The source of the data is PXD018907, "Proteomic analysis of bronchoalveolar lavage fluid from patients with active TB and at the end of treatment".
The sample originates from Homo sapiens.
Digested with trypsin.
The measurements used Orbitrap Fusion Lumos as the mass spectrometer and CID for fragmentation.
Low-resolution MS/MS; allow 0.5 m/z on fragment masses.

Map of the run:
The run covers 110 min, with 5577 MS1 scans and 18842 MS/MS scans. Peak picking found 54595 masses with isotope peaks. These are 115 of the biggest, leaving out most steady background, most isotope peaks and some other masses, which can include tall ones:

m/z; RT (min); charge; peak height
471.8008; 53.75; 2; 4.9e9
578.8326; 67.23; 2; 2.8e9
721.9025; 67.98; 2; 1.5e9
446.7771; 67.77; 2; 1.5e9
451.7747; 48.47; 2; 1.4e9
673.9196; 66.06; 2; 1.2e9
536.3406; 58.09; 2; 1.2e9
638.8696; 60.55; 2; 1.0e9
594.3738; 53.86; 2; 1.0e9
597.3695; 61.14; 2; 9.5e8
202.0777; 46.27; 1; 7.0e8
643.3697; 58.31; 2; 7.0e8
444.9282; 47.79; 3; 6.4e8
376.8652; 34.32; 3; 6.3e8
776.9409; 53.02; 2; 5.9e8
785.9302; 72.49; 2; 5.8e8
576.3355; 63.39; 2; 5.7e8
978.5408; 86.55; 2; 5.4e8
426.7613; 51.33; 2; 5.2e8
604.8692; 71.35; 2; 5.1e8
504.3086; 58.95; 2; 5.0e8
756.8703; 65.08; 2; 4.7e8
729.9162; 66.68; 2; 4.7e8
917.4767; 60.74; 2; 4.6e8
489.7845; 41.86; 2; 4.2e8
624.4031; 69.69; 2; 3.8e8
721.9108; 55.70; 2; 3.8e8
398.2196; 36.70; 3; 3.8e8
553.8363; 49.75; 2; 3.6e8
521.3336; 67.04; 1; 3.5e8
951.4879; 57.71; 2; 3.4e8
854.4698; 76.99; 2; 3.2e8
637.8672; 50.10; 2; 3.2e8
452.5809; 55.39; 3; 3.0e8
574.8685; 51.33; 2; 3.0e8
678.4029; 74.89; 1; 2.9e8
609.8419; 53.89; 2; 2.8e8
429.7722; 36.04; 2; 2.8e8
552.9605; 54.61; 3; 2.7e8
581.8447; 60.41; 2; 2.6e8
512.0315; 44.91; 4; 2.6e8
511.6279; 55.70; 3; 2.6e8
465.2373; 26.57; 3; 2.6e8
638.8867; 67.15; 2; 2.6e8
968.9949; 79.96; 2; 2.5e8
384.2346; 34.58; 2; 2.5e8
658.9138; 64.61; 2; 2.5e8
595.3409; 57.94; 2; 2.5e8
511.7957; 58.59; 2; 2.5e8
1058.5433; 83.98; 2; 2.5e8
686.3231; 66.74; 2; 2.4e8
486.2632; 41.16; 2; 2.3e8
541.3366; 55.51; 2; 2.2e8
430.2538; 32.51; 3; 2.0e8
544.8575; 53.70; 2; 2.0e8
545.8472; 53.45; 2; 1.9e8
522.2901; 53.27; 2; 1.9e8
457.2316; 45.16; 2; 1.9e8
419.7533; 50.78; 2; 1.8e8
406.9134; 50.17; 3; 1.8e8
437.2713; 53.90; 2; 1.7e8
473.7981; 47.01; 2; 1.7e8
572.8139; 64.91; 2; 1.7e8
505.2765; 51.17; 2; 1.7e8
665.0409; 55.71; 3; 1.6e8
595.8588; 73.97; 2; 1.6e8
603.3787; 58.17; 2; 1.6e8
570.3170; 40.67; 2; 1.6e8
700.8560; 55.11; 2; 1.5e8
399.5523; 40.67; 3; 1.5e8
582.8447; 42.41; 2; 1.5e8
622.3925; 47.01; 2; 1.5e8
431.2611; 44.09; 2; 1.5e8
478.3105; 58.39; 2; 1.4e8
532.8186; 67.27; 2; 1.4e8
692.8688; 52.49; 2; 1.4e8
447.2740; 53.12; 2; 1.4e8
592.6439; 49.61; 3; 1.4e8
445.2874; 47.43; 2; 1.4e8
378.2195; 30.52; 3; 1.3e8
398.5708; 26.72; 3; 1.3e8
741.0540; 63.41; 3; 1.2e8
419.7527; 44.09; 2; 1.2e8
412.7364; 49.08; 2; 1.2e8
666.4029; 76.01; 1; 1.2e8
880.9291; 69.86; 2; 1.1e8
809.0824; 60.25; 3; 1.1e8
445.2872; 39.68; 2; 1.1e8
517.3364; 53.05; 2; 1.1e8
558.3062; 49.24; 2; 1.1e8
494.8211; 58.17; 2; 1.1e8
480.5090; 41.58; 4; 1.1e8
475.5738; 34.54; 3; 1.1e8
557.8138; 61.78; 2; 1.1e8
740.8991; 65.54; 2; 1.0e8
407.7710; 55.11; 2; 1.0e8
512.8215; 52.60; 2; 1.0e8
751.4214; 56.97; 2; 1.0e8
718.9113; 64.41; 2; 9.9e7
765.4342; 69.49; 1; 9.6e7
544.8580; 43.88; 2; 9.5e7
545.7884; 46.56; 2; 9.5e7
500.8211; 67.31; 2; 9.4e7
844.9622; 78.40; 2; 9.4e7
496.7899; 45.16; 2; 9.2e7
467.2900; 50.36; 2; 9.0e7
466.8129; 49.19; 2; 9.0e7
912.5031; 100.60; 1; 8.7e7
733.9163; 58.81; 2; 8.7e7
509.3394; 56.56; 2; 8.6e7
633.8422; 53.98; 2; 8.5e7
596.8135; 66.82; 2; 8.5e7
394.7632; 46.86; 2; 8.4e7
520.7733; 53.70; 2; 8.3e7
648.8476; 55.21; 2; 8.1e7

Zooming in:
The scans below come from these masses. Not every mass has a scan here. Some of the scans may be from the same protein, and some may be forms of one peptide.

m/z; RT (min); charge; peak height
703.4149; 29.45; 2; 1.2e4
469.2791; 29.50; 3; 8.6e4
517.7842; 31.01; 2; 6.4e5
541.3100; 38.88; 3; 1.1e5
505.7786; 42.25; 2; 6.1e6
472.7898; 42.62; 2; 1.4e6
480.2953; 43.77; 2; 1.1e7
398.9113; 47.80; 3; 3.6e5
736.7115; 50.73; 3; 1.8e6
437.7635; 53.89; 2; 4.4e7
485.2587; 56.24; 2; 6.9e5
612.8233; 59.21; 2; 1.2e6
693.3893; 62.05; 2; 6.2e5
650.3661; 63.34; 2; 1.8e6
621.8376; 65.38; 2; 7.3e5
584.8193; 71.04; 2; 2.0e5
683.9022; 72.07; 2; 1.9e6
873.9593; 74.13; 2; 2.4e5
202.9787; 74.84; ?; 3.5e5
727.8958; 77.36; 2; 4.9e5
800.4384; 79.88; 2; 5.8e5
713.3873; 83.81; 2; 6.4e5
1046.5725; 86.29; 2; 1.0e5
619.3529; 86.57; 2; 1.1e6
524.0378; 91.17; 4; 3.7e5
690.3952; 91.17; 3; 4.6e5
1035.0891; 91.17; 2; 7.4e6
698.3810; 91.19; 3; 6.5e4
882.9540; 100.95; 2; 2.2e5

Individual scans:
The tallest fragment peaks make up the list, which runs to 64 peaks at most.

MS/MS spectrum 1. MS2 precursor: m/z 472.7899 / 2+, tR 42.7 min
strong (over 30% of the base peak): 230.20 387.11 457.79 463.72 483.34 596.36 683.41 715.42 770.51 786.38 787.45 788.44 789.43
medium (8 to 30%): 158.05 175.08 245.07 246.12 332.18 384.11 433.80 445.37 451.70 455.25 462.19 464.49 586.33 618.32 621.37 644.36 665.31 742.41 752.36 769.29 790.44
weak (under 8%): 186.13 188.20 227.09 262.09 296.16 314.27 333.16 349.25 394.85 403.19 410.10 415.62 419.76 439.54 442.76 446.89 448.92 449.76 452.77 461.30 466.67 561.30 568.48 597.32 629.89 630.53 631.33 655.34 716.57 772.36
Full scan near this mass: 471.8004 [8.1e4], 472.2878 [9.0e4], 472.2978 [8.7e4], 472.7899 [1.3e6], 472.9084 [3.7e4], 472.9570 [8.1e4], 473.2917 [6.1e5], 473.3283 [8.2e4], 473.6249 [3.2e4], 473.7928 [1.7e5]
Peak labels: {"y1 +R": 175.08, "y2 +S": 262.09, "y3 +S": 349.25, "y4 +L": 462.19, "y5 +V": 561.30, "y6 +G": 618.32, "b2 +[TMT6plex]-PG": 384.11, "b3 +V": 483.34, "b4 +L": 596.36, "b5 +S": 683.41, "b6 +S": 770.51, "y1-NH3": 158.05, "y2-NH3": 245.07, "y3-NH3": 332.18, "b5-H2O": 665.31, "b6-H2O": 752.36, "a3": 455.25, "a6": 742.41, "precursor-H2O++": 463.72, "b4 isotope": 597.32}
Proposed sequence: [TMT6plex]-PGVLSSR 99%
From: Inter-alpha-trypsin inhibitor heavy chain H4 (ITIH4, Q14624) (or a close relative)

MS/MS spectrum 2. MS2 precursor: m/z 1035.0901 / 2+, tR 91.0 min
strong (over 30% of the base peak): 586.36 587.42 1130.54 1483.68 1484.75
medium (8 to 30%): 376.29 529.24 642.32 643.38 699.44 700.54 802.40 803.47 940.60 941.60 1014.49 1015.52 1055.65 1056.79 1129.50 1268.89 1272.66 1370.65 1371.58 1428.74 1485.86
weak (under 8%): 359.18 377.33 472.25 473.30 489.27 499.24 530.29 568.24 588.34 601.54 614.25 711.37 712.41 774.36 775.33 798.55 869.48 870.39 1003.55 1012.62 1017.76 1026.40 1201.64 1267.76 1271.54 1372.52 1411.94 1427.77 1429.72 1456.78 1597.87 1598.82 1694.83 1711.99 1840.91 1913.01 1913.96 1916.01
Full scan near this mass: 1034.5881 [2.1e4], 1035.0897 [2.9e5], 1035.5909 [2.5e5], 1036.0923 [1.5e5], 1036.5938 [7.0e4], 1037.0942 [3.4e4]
Peak labels: {"y1 +K[TMT6plex]": 376.29, "y2 +I": 489.27, "y3 +P": 586.36, "y4 +I": 699.44, "y5 +V": 798.55, "y6 +A": 869.48, "y7 +A": 940.60, "y8 +D": 1055.65, "y10 +PD": 1267.76, "y11 +C[Carbamidomethyl]": 1427.77, "y13 +GI": 1597.87, "b3 +[TMT6plex]-ELG": 529.24, "b4 +I": 642.32, "b5 +C[Carbamidomethyl]": 802.40, "b7 +PD": 1014.49, "b8 +D": 1129.50, "b10 +AA": 1271.54, "b11 +V": 1370.65, "b12 +I": 1483.68, "a4": 614.25, "a5": 774.36, "y1 isotope": 377.33, "b3 isotope": 530.29, "y3 isotope": 587.42, "b4 isotope": 643.38, "y4 isotope": 700.54}
Proposed sequence: [TMT6plex]-ELGIC[Carbamidomethyl]PDDAAVIPIK[TMT6plex] 99%
From: Prolactin-inducible protein (PIP, P12273)

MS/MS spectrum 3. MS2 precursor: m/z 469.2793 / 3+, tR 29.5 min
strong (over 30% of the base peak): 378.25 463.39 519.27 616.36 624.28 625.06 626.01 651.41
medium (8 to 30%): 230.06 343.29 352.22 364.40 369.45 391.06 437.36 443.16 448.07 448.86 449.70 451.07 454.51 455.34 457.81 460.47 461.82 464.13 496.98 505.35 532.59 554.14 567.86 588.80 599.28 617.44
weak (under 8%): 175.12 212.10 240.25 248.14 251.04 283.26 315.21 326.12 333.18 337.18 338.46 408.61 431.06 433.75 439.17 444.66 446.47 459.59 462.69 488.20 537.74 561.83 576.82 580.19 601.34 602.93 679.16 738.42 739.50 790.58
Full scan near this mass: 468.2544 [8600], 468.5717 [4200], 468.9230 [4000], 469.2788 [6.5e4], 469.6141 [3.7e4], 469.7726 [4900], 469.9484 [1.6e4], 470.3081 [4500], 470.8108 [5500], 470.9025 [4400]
Peak labels: {"y1 +R": 175.12, "y6": 651.41, "y9++ +QQR": 532.59, "b1 +[TMT6plex]-L": 343.29, "b3 +QQ": 599.28, "b4++ +R": 378.25, "b6++ +PG": 455.34, "b7++ +Q": 519.27, "b8++ +P": 567.86, "b9++ +P": 616.36, "y3-NH3": 352.22, "a1": 315.21, "precursor-H2O+++": 463.39}
Proposed sequence: [TMT6plex]-LQQRPGQPPR 99%
From: Probable non-functional immunoglobulin kappa variable 2D-24 (IGKV2D-24, A0A075B6R9) (or a close relative)

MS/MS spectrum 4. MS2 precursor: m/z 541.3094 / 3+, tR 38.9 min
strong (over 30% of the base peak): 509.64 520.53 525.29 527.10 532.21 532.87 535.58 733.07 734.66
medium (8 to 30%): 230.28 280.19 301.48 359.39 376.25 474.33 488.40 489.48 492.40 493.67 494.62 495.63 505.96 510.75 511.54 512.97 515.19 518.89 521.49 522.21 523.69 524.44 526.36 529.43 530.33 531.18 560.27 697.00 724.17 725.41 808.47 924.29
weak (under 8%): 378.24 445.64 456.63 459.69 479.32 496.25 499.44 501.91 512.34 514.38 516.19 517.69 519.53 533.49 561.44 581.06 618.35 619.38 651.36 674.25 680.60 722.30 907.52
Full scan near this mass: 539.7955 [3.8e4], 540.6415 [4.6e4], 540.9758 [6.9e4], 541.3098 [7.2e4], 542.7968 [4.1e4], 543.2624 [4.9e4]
Peak labels: nothing assigned
Proposed sequence: no peptide assigned

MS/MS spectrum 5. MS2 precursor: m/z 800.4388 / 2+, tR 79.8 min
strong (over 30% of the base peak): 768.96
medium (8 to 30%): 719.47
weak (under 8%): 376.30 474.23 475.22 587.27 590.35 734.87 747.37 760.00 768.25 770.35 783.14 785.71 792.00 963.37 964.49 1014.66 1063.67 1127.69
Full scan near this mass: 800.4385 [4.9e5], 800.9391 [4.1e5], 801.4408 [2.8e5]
Peak labels: {"y1 +K[TMT6plex]": 376.30, "y4 +ETL": 719.47, "b2 +[TMT6plex]-ED": 474.23, "b2 isotope": 475.22}
Proposed sequence: [TMT6plex]-EDIFM[Oxidation]ETLK[TMT6plex] 90%
From: Zinc-alpha-2-glycoprotein (AZGP1, P25311)

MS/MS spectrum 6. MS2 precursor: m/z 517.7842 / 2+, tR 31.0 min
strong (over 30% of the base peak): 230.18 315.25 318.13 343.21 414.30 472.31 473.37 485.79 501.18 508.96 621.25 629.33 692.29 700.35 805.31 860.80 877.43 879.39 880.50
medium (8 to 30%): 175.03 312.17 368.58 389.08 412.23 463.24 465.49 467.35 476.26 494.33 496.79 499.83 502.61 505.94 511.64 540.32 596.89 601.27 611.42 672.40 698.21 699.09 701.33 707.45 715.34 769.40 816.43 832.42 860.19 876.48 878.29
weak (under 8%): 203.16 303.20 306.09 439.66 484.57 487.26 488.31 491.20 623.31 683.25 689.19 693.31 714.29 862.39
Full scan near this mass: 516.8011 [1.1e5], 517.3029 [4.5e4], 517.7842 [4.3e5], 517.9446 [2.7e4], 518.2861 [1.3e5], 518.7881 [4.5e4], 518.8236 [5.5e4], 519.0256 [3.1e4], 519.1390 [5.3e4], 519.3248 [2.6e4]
Peak labels: {"y1 +R": 175.03, "y5": 621.25, "y6 +A": 692.29, "b1 +[TMT6plex]-L": 343.21, "b2 +A": 414.30, "b3 +S": 501.18, "b4 +Q": 629.33, "b5 +A": 700.35, "y3-NH3": 389.08, "b4-H2O": 611.42, "b5-NH3": 683.25, "a1": 315.25, "a5": 672.40, "a6": 832.42, "precursor-H2O++": 508.96, "y6 isotope": 693.31, "b5 isotope": 701.33}
Proposed sequence: [TMT6plex]-LASQAC[Carbamidomethyl]R 99%
From: Coagulation factor XII (F12, P00748)

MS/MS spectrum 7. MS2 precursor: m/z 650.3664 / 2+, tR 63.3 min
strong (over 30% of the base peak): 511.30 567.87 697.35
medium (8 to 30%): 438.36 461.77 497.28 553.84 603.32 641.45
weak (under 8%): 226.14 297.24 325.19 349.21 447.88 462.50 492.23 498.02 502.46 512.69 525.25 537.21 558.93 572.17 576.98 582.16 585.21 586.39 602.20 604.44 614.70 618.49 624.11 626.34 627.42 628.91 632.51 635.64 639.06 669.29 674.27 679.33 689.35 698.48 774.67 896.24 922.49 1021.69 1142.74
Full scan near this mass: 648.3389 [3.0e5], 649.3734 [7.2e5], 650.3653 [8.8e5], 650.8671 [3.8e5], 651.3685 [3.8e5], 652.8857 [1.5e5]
Peak labels: {"y5": 603.32, "b3 +[TMT6plex]-ASH": 525.25, "b4 +T": 626.34, "b5 +A": 697.35, "b7 +PQ": 922.49, "b7++": 461.77, "b8 +V": 1021.69, "b8++": 511.30, "b9++ +L": 567.87, "y8-H2O++": 447.88, "b5-H2O": 679.33, "a3": 497.28, "precursor-H2O++": 641.45, "y5 isotope": 604.44, "b4 isotope": 627.42, "b5 isotope": 698.48}
Proposed sequence: [TMT6plex]-ASHTAPQVLF 99%
From: Actin-related protein 2/3 complex subunit 2 (ARPC2, O15144)

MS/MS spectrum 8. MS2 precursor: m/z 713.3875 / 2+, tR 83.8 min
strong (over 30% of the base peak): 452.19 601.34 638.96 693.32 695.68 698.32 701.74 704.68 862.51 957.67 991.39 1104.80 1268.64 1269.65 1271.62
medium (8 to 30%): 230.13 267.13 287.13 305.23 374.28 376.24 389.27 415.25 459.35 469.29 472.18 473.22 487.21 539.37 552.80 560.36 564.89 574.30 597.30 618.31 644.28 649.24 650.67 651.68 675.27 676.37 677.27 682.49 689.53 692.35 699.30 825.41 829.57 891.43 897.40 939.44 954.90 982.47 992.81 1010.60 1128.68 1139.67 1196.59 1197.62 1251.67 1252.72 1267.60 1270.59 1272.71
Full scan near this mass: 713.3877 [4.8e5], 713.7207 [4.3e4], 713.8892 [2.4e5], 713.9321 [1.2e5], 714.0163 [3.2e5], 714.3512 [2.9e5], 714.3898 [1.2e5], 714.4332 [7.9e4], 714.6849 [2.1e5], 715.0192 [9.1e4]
Peak labels: {"y4": 597.30, "y6 +DL": 825.41, "y7 +N": 939.44, "y9 +SL": 1139.67, "b1 +[TMT6plex]-G": 287.13, "b2 +S": 374.28, "b3 +L": 487.21, "b4 +N": 601.34, "b6 +DL": 829.57, "b7 +Q": 957.67, "b8 +F": 1104.80, "b9 +F": 1251.67, "y2-NH3": 305.23, "a3": 459.35, "y3 or b3-H2O": 469.29, "precursor-H2O++": 704.68, "b9 isotope": 1252.72}
Proposed sequence: [TMT6plex]-GSLNDLQFFR 99%
From: Zinc-alpha-2-glycoprotein (AZGP1, P25311)

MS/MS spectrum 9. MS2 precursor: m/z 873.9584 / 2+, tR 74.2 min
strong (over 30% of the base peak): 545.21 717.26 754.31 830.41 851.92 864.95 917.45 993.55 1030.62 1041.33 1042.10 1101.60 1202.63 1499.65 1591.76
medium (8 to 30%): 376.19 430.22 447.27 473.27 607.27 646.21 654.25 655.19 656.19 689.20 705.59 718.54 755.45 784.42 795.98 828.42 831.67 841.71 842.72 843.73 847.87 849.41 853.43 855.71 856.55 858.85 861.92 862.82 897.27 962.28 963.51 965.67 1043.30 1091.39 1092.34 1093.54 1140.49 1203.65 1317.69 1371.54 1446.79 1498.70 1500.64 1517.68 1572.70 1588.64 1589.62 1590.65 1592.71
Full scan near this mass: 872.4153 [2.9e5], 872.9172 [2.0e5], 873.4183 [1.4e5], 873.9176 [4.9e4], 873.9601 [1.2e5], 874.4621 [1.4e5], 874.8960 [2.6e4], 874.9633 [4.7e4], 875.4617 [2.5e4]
Peak labels: nothing assigned
Proposed sequence: unknown

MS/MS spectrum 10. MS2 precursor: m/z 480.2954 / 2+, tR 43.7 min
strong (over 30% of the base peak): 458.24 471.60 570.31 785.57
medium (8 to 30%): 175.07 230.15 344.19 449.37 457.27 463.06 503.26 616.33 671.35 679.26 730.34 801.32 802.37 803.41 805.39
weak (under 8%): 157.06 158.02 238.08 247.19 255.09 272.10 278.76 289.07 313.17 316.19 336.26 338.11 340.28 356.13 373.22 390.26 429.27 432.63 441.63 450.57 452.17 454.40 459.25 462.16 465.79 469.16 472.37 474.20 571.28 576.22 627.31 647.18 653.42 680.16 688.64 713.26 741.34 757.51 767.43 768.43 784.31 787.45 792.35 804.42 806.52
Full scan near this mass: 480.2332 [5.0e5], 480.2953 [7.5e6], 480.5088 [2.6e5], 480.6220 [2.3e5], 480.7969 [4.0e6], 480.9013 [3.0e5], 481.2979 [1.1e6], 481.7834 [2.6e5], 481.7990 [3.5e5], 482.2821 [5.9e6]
Peak labels: {"y1 +R": 175.07, "y3 +GG": 289.07, "y4 +T": 390.26, "y5 +L": 503.26, "y6 +I": 616.33, "b1 +[TMT6plex]-N": 344.19, "b2 +I": 457.27, "b3 +L": 570.31, "b4 +T": 671.35, "b6 +GG": 785.57, "y1-H2O": 157.06, "y1-NH3": 158.02, "y3-NH3": 272.10, "y4-NH3": 373.22, "b4-H2O": 653.42, "b6-H2O": 767.43, "a1": 316.19, "a2": 429.27, "precursor-H2O++": 471.60, "b3 isotope": 571.28}
Proposed sequence: [TMT6plex]-NILTGGR 95%
From: Isoform 2 of Ras-related protein Rab-11B (RAB11B, Q15907-2)

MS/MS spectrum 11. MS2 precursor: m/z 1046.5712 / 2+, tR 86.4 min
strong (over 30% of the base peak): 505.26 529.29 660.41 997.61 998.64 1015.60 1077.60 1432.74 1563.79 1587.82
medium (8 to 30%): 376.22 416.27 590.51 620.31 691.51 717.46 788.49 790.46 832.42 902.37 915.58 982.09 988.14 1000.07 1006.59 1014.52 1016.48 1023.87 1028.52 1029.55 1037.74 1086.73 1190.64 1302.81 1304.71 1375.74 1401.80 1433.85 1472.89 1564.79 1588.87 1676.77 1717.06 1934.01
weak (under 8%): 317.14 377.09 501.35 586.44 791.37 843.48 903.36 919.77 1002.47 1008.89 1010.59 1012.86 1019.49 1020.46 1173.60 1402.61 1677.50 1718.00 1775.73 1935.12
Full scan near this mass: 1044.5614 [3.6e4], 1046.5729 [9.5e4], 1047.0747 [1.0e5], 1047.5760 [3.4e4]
Peak labels: {"y1 +K[TMT6plex]": 376.22, "y2 +E": 505.26, "y3 +D": 620.31, "y4 +A": 691.51, "y5 +V": 790.46, "y7 +SE": 1006.59, "y8 +A": 1077.60, "y9 +I": 1190.64, "y10 +N": 1304.71, "y11 +A": 1375.74, "y12 +G": 1432.74, "y13 +M": 1563.79, "y14 +L": 1676.77, "b1 +[TMT6plex]-S": 317.14, "b2 +V": 416.27, "b3 +L": 529.29, "b4 +M": 660.41, "b5 +G": 717.46, "b6 +A": 788.49, "b7 +N": 902.37, "b8 +I": 1015.60, "b9 +A": 1086.73, "b11 +SE": 1302.81, "b12 +V": 1401.80, "b13 +A": 1472.89, "b14 +D": 1587.82, "b8-H2O": 997.61, "b8-NH3": 998.64, "a3": 501.35, "precursor-H2O++": 1037.74, "y1 isotope": 377.09, "y5 isotope": 791.37, "b7 isotope": 903.36, "b8 isotope": 1016.48, "b12 isotope": 1402.61, "y12 isotope": 1433.85, "y13 isotope": 1564.79, "b14 isotope": 1588.87}
Proposed sequence: [TMT6plex]-SVLMGANIASEVADEK[TMT6plex] 99%
From: Glycerol-3-phosphate dehydrogenase [NAD(+)], cytoplasmic (GPD1, P21695)

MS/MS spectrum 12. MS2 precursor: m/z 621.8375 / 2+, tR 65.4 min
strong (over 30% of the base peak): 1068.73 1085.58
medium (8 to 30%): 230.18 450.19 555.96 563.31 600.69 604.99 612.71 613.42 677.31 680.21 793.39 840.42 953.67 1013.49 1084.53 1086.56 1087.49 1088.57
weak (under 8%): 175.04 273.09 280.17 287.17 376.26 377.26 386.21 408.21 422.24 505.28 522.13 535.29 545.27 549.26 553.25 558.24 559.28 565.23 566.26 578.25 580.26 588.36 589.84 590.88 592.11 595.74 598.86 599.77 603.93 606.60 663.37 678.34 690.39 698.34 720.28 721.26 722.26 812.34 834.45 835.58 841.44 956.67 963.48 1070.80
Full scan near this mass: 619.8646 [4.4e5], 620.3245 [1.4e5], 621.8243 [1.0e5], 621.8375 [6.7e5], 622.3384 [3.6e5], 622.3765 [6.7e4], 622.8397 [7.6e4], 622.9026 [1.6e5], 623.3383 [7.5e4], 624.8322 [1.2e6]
Peak labels: {"y1 +R": 175.04, "y4 +YLD": 566.26, "y5 +N": 680.21, "y6 +I": 793.39, "b1 +[TMT6plex]-G": 287.17, "b2 +Y": 450.19, "b3 +I": 563.31, "b4 +N": 677.31, "b5 +Y": 840.42, "b7 +LD": 1068.73, "y2-NH3": 273.09, "y3-NH3": 386.21, "y4-NH3": 549.26, "y5-NH3": 663.37, "b3-H2O": 545.27, "a2": 422.24, "a3": 535.29, "precursor-H2O++": 612.71, "b4 isotope": 678.34, "b5 isotope": 841.44}
Proposed sequence: [TMT6plex]-GYINYLDR 99%
From: WD repeat-containing protein 1 (WDR1, O75083)

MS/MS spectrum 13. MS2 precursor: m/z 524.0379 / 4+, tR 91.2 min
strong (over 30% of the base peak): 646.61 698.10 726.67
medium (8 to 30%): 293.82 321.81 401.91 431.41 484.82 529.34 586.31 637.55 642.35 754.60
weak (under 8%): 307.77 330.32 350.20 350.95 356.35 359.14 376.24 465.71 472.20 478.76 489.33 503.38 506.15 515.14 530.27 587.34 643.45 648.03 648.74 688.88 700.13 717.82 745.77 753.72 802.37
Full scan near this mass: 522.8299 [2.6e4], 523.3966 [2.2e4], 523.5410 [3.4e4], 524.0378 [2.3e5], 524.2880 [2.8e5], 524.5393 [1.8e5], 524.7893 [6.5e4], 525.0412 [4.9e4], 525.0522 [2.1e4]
Relative to scan 2, this peptide measures about 23.96 Da heavier. Recurring here: that scan's b3, b4, y1, y2 and y3.
Peak labels: {"y1 +K[TMT6plex]": 376.24, "y2 +I": 489.33, "y3 +P": 586.31, "y3++": 293.82, "y10++": 646.61, "y11++ +C[Carbamidomethyl]": 726.67, "b3 +[TMT6plex]-ELG": 529.34, "b4 +I": 642.35, "b4++": 321.81, "b5++ +C[Carbamidomethyl]": 401.91, "b11++": 698.10, "b12++ +I": 754.60, "y10-H2O++": 637.55, "b3 isotope": 530.27, "y3 isotope": 587.34, "b4 isotope": 643.45}
Proposed sequence: [TMT6plex]-ELGIC[Carbamidomethyl]PDDAAVIPIK[TMT6plex] with an aluminium ion in place of three protons (+23.958 Da); the site is not settled 90%
From: Prolactin-inducible protein (PIP, P12273)

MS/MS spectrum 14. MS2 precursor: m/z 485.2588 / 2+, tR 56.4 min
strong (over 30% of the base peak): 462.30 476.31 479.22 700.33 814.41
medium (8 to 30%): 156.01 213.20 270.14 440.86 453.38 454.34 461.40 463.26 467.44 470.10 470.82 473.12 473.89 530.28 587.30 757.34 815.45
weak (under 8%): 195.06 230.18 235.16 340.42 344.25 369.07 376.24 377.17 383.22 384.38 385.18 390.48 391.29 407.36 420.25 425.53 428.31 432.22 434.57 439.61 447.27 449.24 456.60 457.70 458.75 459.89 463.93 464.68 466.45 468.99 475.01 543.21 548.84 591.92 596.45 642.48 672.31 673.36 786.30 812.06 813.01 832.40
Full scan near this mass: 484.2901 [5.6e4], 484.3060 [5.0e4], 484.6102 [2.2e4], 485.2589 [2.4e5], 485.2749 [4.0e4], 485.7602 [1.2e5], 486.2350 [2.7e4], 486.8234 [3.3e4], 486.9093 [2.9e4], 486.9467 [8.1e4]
Peak labels: {"y1 +H": 156.01, "y2 +G": 213.20, "y3 +G": 270.14, "y4 +L": 383.22, "b1 +[TMT6plex]-N": 344.25, "b2 +W": 530.28, "b3 +G": 587.30, "b4 +L": 700.33, "b5 +G": 757.34, "b6 +G": 814.41, "y2-H2O": 195.06, "precursor-H2O++": 476.31, "y4 isotope": 384.38, "b6 isotope": 815.45}
Proposed sequence: [TMT6plex]-NWGLGGH 99%
From: Coagulation factor XII (F12, P00748)

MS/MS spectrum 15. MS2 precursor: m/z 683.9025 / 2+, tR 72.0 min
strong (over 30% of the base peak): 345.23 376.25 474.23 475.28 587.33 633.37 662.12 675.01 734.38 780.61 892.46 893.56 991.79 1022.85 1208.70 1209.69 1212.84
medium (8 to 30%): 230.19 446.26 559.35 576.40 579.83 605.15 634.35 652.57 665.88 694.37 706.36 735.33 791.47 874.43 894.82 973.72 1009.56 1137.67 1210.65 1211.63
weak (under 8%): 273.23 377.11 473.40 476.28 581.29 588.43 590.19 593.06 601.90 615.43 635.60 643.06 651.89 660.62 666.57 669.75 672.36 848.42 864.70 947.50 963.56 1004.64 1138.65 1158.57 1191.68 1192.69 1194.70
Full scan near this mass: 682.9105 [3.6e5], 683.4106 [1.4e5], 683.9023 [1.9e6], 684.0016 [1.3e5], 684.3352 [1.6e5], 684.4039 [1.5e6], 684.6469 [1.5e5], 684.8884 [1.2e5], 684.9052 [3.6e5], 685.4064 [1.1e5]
Peak labels: {"y1 +K[TMT6plex]": 376.25, "y3 +TV": 576.40, "y4 +G": 633.37, "y5 +F": 780.61, "y6 +L": 893.56, "b1 +[TMT6plex]-D": 345.23, "b2 +E": 474.23, "b3 +L": 587.33, "b4 +F": 734.38, "b5 +G": 791.47, "b6 +T": 892.46, "y4-H2O": 615.43, "y7-H2O": 1004.64, "b6-H2O": 874.43, "a2": 446.26, "a4": 706.36, "a7": 963.56, "a3 or y3-NH3": 559.35, "precursor-H2O++": 675.01, "y1 isotope": 377.11, "b3 isotope": 588.43, "y4 isotope": 634.35, "b4 isotope": 735.33}
Proposed sequence: [TMT6plex]-DELFGTVK[TMT6plex] 99%
From: Twinfilin-2 (TWF2, Q6IBS0)

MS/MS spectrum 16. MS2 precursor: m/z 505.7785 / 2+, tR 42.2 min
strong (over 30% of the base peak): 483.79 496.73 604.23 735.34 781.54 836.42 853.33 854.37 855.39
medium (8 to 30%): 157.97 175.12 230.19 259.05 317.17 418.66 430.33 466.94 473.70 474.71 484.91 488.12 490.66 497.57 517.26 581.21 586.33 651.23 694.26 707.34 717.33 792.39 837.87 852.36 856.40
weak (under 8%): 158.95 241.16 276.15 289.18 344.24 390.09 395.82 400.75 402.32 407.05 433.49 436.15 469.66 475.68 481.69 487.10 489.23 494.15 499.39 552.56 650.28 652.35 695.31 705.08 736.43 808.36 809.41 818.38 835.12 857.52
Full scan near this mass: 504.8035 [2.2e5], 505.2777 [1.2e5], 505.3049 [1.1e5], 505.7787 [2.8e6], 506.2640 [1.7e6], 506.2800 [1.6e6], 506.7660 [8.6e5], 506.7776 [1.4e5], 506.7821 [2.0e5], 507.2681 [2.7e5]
Peak labels: {"y1 +R": 175.12, "y2 +T": 276.15, "y3 +M": 407.05, "y4 +S": 494.15, "y5 +S": 581.21, "y6 +L": 694.26, "b1 +[TMT6plex]-S": 317.17, "b2 +L": 430.33, "b3 +S": 517.26, "b4 +S": 604.23, "b5 +M": 735.34, "b6 +T": 836.42, "y1-NH3": 157.97, "y2-NH3": 259.05, "y3-NH3": 390.09, "b3-H2O": 499.39, "b4-H2O": 586.33, "b5-H2O": 717.33, "b6-H2O": 818.38, "a1": 289.18, "a2": 402.32, "a5": 707.34, "a6": 808.36, "precursor-H2O++": 496.73, "y6 isotope": 695.31, "b5 isotope": 736.43}
Proposed sequence: [TMT6plex]-SLSSMTR 99%
From: Coagulation factor XII (F12, P00748)

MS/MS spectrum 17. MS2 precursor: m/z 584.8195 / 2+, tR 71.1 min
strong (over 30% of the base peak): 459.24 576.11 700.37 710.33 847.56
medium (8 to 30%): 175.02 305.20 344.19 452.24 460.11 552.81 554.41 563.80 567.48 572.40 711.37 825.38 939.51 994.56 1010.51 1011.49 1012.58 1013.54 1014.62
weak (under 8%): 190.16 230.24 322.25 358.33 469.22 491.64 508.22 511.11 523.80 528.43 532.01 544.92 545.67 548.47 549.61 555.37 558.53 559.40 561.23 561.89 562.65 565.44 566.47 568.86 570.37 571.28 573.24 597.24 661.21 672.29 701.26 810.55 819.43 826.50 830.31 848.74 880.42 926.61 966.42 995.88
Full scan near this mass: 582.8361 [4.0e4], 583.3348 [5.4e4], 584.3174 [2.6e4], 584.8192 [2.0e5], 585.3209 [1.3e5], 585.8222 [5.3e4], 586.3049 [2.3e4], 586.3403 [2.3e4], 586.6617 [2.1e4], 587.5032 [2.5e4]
Compared with scan 8, this peptide measures about 257.14 Da lighter. The peaks in common include that scan's y4 and y6. Moved by the same mass: scan 8's b4 to 344.19 (b1 here), b6 to 572.40 (b3 here), b7 to 700.37 (b4 here), b8 to 847.56 (b5 here), b9 to 994.56 (b6 here).
Peak labels: {"y1 +R": 175.02, "y2 +F": 322.25, "y3 +F": 469.22, "y4 +Q": 597.24, "y5 +L": 710.33, "y6 +D": 825.38, "b1 +[TMT6plex]-N": 344.19, "b2 +D": 459.24, "b3 +L": 572.40, "b4 +Q": 700.37, "b5 +F": 847.56, "b6 +F": 994.56, "y2-NH3": 305.20, "y3-NH3": 452.24, "b3-H2O": 554.41, "b5-NH3": 830.31, "a5": 819.43, "precursor-H2O++": 576.11, "b2 isotope": 460.11, "b3 isotope": 573.24, "b4 isotope": 701.26, "y5 isotope": 711.37, "y6 isotope": 826.50, "b5 isotope": 848.74}
Proposed sequence: [TMT6plex]-NDLQFFR 99%
From: Zinc-alpha-2-glycoprotein (AZGP1, P25311)

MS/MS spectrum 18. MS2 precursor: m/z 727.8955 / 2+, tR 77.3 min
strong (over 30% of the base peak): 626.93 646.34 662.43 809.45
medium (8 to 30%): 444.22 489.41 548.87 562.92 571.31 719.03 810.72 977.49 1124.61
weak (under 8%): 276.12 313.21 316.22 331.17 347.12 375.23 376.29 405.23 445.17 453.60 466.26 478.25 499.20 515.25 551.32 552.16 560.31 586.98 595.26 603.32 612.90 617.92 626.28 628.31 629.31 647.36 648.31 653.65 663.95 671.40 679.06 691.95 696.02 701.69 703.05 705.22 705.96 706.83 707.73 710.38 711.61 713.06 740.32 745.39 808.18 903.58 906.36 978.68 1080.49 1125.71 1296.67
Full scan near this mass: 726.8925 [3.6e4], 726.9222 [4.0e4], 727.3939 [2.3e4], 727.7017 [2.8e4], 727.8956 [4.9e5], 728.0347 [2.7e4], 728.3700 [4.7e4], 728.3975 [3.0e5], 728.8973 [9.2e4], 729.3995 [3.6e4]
Peak labels: {"y3 +QAL": 331.17, "y4 +F": 478.25, "y6 +PA": 646.34, "b4": 710.38, "b5 +V": 809.45, "b7 +PA": 977.49, "b7++": 489.41, "b8 +F": 1124.61, "b8++": 562.92, "b9++ +Q": 626.93, "b10++ +A": 662.43, "y6-NH3": 629.31, "precursor-H2O++": 719.03, "y6 isotope": 647.36, "b7 isotope": 978.68, "b8 isotope": 1125.71}
Proposed sequence: [TMT6plex]-HVEDVPAFQAL 99%
From: Zinc-alpha-2-glycoprotein (AZGP1, P25311)

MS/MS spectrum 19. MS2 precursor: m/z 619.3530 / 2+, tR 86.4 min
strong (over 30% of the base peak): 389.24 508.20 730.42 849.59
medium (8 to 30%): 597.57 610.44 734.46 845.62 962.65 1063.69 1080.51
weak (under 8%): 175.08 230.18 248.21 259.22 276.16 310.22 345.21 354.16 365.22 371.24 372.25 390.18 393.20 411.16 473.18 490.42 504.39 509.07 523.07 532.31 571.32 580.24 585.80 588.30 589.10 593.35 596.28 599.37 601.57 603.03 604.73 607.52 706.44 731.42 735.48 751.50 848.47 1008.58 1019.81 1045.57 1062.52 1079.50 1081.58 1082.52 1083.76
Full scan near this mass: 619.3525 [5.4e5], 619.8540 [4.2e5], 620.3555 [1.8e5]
Peak labels: {"y2 +TR": 276.16, "y3 +L": 389.24, "y4 +D": 504.39, "y6 +LL": 730.42, "y7 +D": 845.62, "b1 +[TMT6plex]-Y": 393.20, "b2 +D": 508.20, "b4 +LL": 734.46, "b5 +D": 849.59, "b6 +L": 962.65, "b7 +T": 1063.69, "y2-NH3": 259.22, "y3-H2O": 371.24, "y3-NH3": 372.25, "y5-H2O": 599.37, "b7-H2O": 1045.57, "a1": 365.22, "a3": 593.35, "precursor-H2O++": 610.44, "y3 isotope": 390.18, "b2 isotope": 509.07, "y6 isotope": 731.42, "b4 isotope": 735.48}
Proposed sequence: [TMT6plex]-YDLLDLTR 99%
From: Alpha-N-acetylglucosaminidase (NAGLU, P54802)

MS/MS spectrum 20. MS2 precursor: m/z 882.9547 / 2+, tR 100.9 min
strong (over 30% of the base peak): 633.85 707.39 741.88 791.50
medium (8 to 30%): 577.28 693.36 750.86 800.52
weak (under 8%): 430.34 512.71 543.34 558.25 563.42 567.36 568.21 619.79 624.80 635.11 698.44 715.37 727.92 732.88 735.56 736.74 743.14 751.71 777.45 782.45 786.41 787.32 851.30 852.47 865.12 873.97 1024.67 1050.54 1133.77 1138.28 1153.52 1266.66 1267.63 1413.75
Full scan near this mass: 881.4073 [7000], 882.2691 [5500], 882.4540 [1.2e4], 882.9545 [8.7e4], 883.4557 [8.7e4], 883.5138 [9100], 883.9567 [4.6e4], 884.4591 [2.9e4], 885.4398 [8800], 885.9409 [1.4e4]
Peak labels: {"y9": 1050.54, "b3 +[TMT6plex]-TVI": 543.34, "b5 +GD": 715.37, "b6 +H": 852.47, "b8 +GD": 1024.67, "b9 +E": 1153.52, "b9++": 577.28, "b10 +L": 1266.66, "b10++": 633.85, "b11 +F": 1413.75, "b11++": 707.39, "b12++ +S": 750.86, "b13++ +V": 800.52, "b12-H2O++": 741.88, "b13-H2O++": 791.50, "precursor-H2O++": 873.97, "b10 isotope": 1267.63}
Proposed sequence: [TMT6plex]-TVIGDHGDELFSVF 99%
From: Liver carboxylesterase 1 (CES1, P23141)

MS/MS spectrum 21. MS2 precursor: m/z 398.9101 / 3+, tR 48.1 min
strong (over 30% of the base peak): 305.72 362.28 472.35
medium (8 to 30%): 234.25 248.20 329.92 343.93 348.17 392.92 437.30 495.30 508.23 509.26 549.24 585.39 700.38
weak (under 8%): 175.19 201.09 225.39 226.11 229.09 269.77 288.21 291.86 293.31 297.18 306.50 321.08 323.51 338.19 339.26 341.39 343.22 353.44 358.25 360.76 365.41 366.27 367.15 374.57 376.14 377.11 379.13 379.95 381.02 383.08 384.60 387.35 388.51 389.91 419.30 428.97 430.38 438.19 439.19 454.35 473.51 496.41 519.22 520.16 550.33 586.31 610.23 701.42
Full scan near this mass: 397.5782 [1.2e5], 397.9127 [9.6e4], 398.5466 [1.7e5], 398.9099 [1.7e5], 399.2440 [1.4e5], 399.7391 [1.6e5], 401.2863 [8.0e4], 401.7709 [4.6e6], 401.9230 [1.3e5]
Peak labels: {"y1 +R": 175.19, "y2 +L": 288.21, "y4 +AL": 472.35, "y5 +L": 585.39, "y6 +D": 700.38, "b1 +[TMT6plex]-Q": 358.25, "b2 +H": 495.30, "b2++": 248.20, "b3 +D": 610.23, "b3++": 305.72, "b4++ +L": 362.28, "precursor-H2O+++": 392.92, "y4 isotope": 473.51, "b2 isotope": 496.41, "y5 isotope": 586.31, "y6 isotope": 701.42}
Proposed sequence: [TMT6plex]-QHDLALLR 99%
From: Coagulation factor XII (F12, P00748)

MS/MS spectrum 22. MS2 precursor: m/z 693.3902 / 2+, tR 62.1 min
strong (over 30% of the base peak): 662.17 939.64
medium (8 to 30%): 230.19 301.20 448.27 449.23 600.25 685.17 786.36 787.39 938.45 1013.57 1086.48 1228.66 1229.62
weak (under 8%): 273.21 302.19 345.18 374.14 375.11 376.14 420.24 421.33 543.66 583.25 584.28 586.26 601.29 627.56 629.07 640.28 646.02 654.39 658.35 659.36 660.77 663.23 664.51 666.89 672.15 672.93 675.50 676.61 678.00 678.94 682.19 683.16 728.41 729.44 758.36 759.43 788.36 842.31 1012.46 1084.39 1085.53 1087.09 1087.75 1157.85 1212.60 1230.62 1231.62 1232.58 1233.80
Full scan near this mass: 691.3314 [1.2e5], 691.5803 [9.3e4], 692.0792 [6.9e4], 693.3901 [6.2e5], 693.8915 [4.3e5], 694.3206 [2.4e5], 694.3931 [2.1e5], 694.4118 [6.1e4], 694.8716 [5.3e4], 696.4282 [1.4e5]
Peak labels: {"y3 +AQR": 374.14, "y5 +PE": 600.25, "y6 +Q": 728.41, "y8 +PL": 938.45, "b1 +[TMT6plex]-A": 301.20, "b2 +F": 448.27, "b4 +PL": 658.35, "b5 +Q": 786.36, "b7 +PE": 1012.46, "y5-NH3": 583.25, "a1": 273.21, "a2": 420.24, "precursor-NH3++": 685.17}
Proposed sequence: [TMT6plex]-AFPLQPEAQR 99%
From: Twinfilin-2 (TWF2, Q6IBS0)

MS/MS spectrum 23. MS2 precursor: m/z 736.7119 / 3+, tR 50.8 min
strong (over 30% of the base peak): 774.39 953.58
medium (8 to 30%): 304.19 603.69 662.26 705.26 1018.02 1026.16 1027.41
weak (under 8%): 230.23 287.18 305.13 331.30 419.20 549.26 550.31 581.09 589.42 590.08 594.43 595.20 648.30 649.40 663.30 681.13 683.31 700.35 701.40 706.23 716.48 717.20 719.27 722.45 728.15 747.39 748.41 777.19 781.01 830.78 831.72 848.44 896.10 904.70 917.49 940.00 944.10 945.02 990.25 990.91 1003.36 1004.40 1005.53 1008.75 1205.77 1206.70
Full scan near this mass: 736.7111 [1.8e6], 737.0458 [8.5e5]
Peak labels: {"y2 +ER": 304.19, "y5 +NED": 662.26, "y8 +PED": 1003.36, "y13++": 896.10, "b3 +[TMT6plex]-TSM": 549.26, "b4 +V": 648.30, "b5 +V": 747.39, "b7++ +TK[TMT6plex]": 603.69, "b9++ +PE": 716.48, "b10++ +D": 774.39, "y10-H2O++": 722.45, "b13-H2O++": 944.10, "b3 isotope": 550.31, "y5 isotope": 663.30, "b5 isotope": 748.41}
Proposed sequence: [TMT6plex]-TSMVVTK[TMT6plex]PEDNEDER 99%
From: Inter-alpha-trypsin inhibitor heavy chain H3 (ITIH3, Q06033)

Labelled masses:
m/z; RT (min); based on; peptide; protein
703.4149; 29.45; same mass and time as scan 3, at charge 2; [TMT6plex]-LQQRPGQPPR; IGKV2D-24 (or a close relative)
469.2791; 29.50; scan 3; [TMT6plex]-LQQRPGQPPR; IGKV2D-24 (or a close relative)
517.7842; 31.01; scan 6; [TMT6plex]-LASQAC[Carbamidomethyl]R; F12
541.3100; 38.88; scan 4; no label; -
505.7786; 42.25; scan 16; [TMT6plex]-SLSSMTR; F12
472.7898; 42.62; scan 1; [TMT6plex]-PGVLSSR; ITIH4 (or a close relative)
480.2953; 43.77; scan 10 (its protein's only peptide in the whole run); [TMT6plex]-NILTGGR; RAB11B (rests on one peptide)
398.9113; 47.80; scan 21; [TMT6plex]-QHDLALLR; F12
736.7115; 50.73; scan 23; [TMT6plex]-TSMVVTK[TMT6plex]PEDNEDER; ITIH3
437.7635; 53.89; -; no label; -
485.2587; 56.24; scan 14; [TMT6plex]-NWGLGGH; F12
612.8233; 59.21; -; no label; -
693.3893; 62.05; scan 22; [TMT6plex]-AFPLQPEAQR; TWF2
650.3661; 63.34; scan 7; [TMT6plex]-ASHTAPQVLF; ARPC2
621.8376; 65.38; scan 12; [TMT6plex]-GYINYLDR; WDR1
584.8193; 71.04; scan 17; [TMT6plex]-NDLQFFR; AZGP1
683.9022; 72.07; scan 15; [TMT6plex]-DELFGTVK[TMT6plex]; TWF2
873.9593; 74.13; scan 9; no label; -
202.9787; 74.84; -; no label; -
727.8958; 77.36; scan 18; [TMT6plex]-HVEDVPAFQAL; AZGP1
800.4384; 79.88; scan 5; [TMT6plex]-EDIFM[Oxidation]ETLK[TMT6plex]; AZGP1
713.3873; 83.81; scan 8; [TMT6plex]-GSLNDLQFFR; AZGP1
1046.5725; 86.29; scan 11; [TMT6plex]-SVLMGANIASEVADEK[TMT6plex]; GPD1
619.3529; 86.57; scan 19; [TMT6plex]-YDLLDLTR; NAGLU
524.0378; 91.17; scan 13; [TMT6plex]-ELGIC[Carbamidomethyl]PDDAAVIPIK[TMT6plex] and an aluminium ion in place of three protons (+23.958 Da), position not fixed by the fragments; PIP
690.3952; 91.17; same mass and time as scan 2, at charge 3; [TMT6plex]-ELGIC[Carbamidomethyl]PDDAAVIPIK[TMT6plex]; PIP
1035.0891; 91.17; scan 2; [TMT6plex]-ELGIC[Carbamidomethyl]PDDAAVIPIK[TMT6plex]; PIP
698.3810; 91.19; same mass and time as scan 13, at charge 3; [TMT6plex]-ELGIC[Carbamidomethyl]PDDAAVIPIK[TMT6plex] with an aluminium ion in place of three protons (+23.958 Da) (unlocalised); PIP
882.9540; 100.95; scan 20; [TMT6plex]-TVIGDHGDELFSVF; CES1

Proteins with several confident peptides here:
- Scans 5, 8, 17 and 18: 4 peptides of Zinc-alpha-2-glycoprotein (AZGP1, P25311). These scans cover residues 40-60 and 94-102 of its 298 residues.
- Scans 6, 14, 16 and 21: 4 peptides of Coagulation factor XII (F12, P00748). These scans cover residues 173-179, 257-263, 366-372 and 459-466 of its 615 residues.
- Scans 15 and 22: 2 peptides of Twinfilin-2 (TWF2, Q6IBS0). These scans cover residues 119-126 and 179-188 of its 349 residues.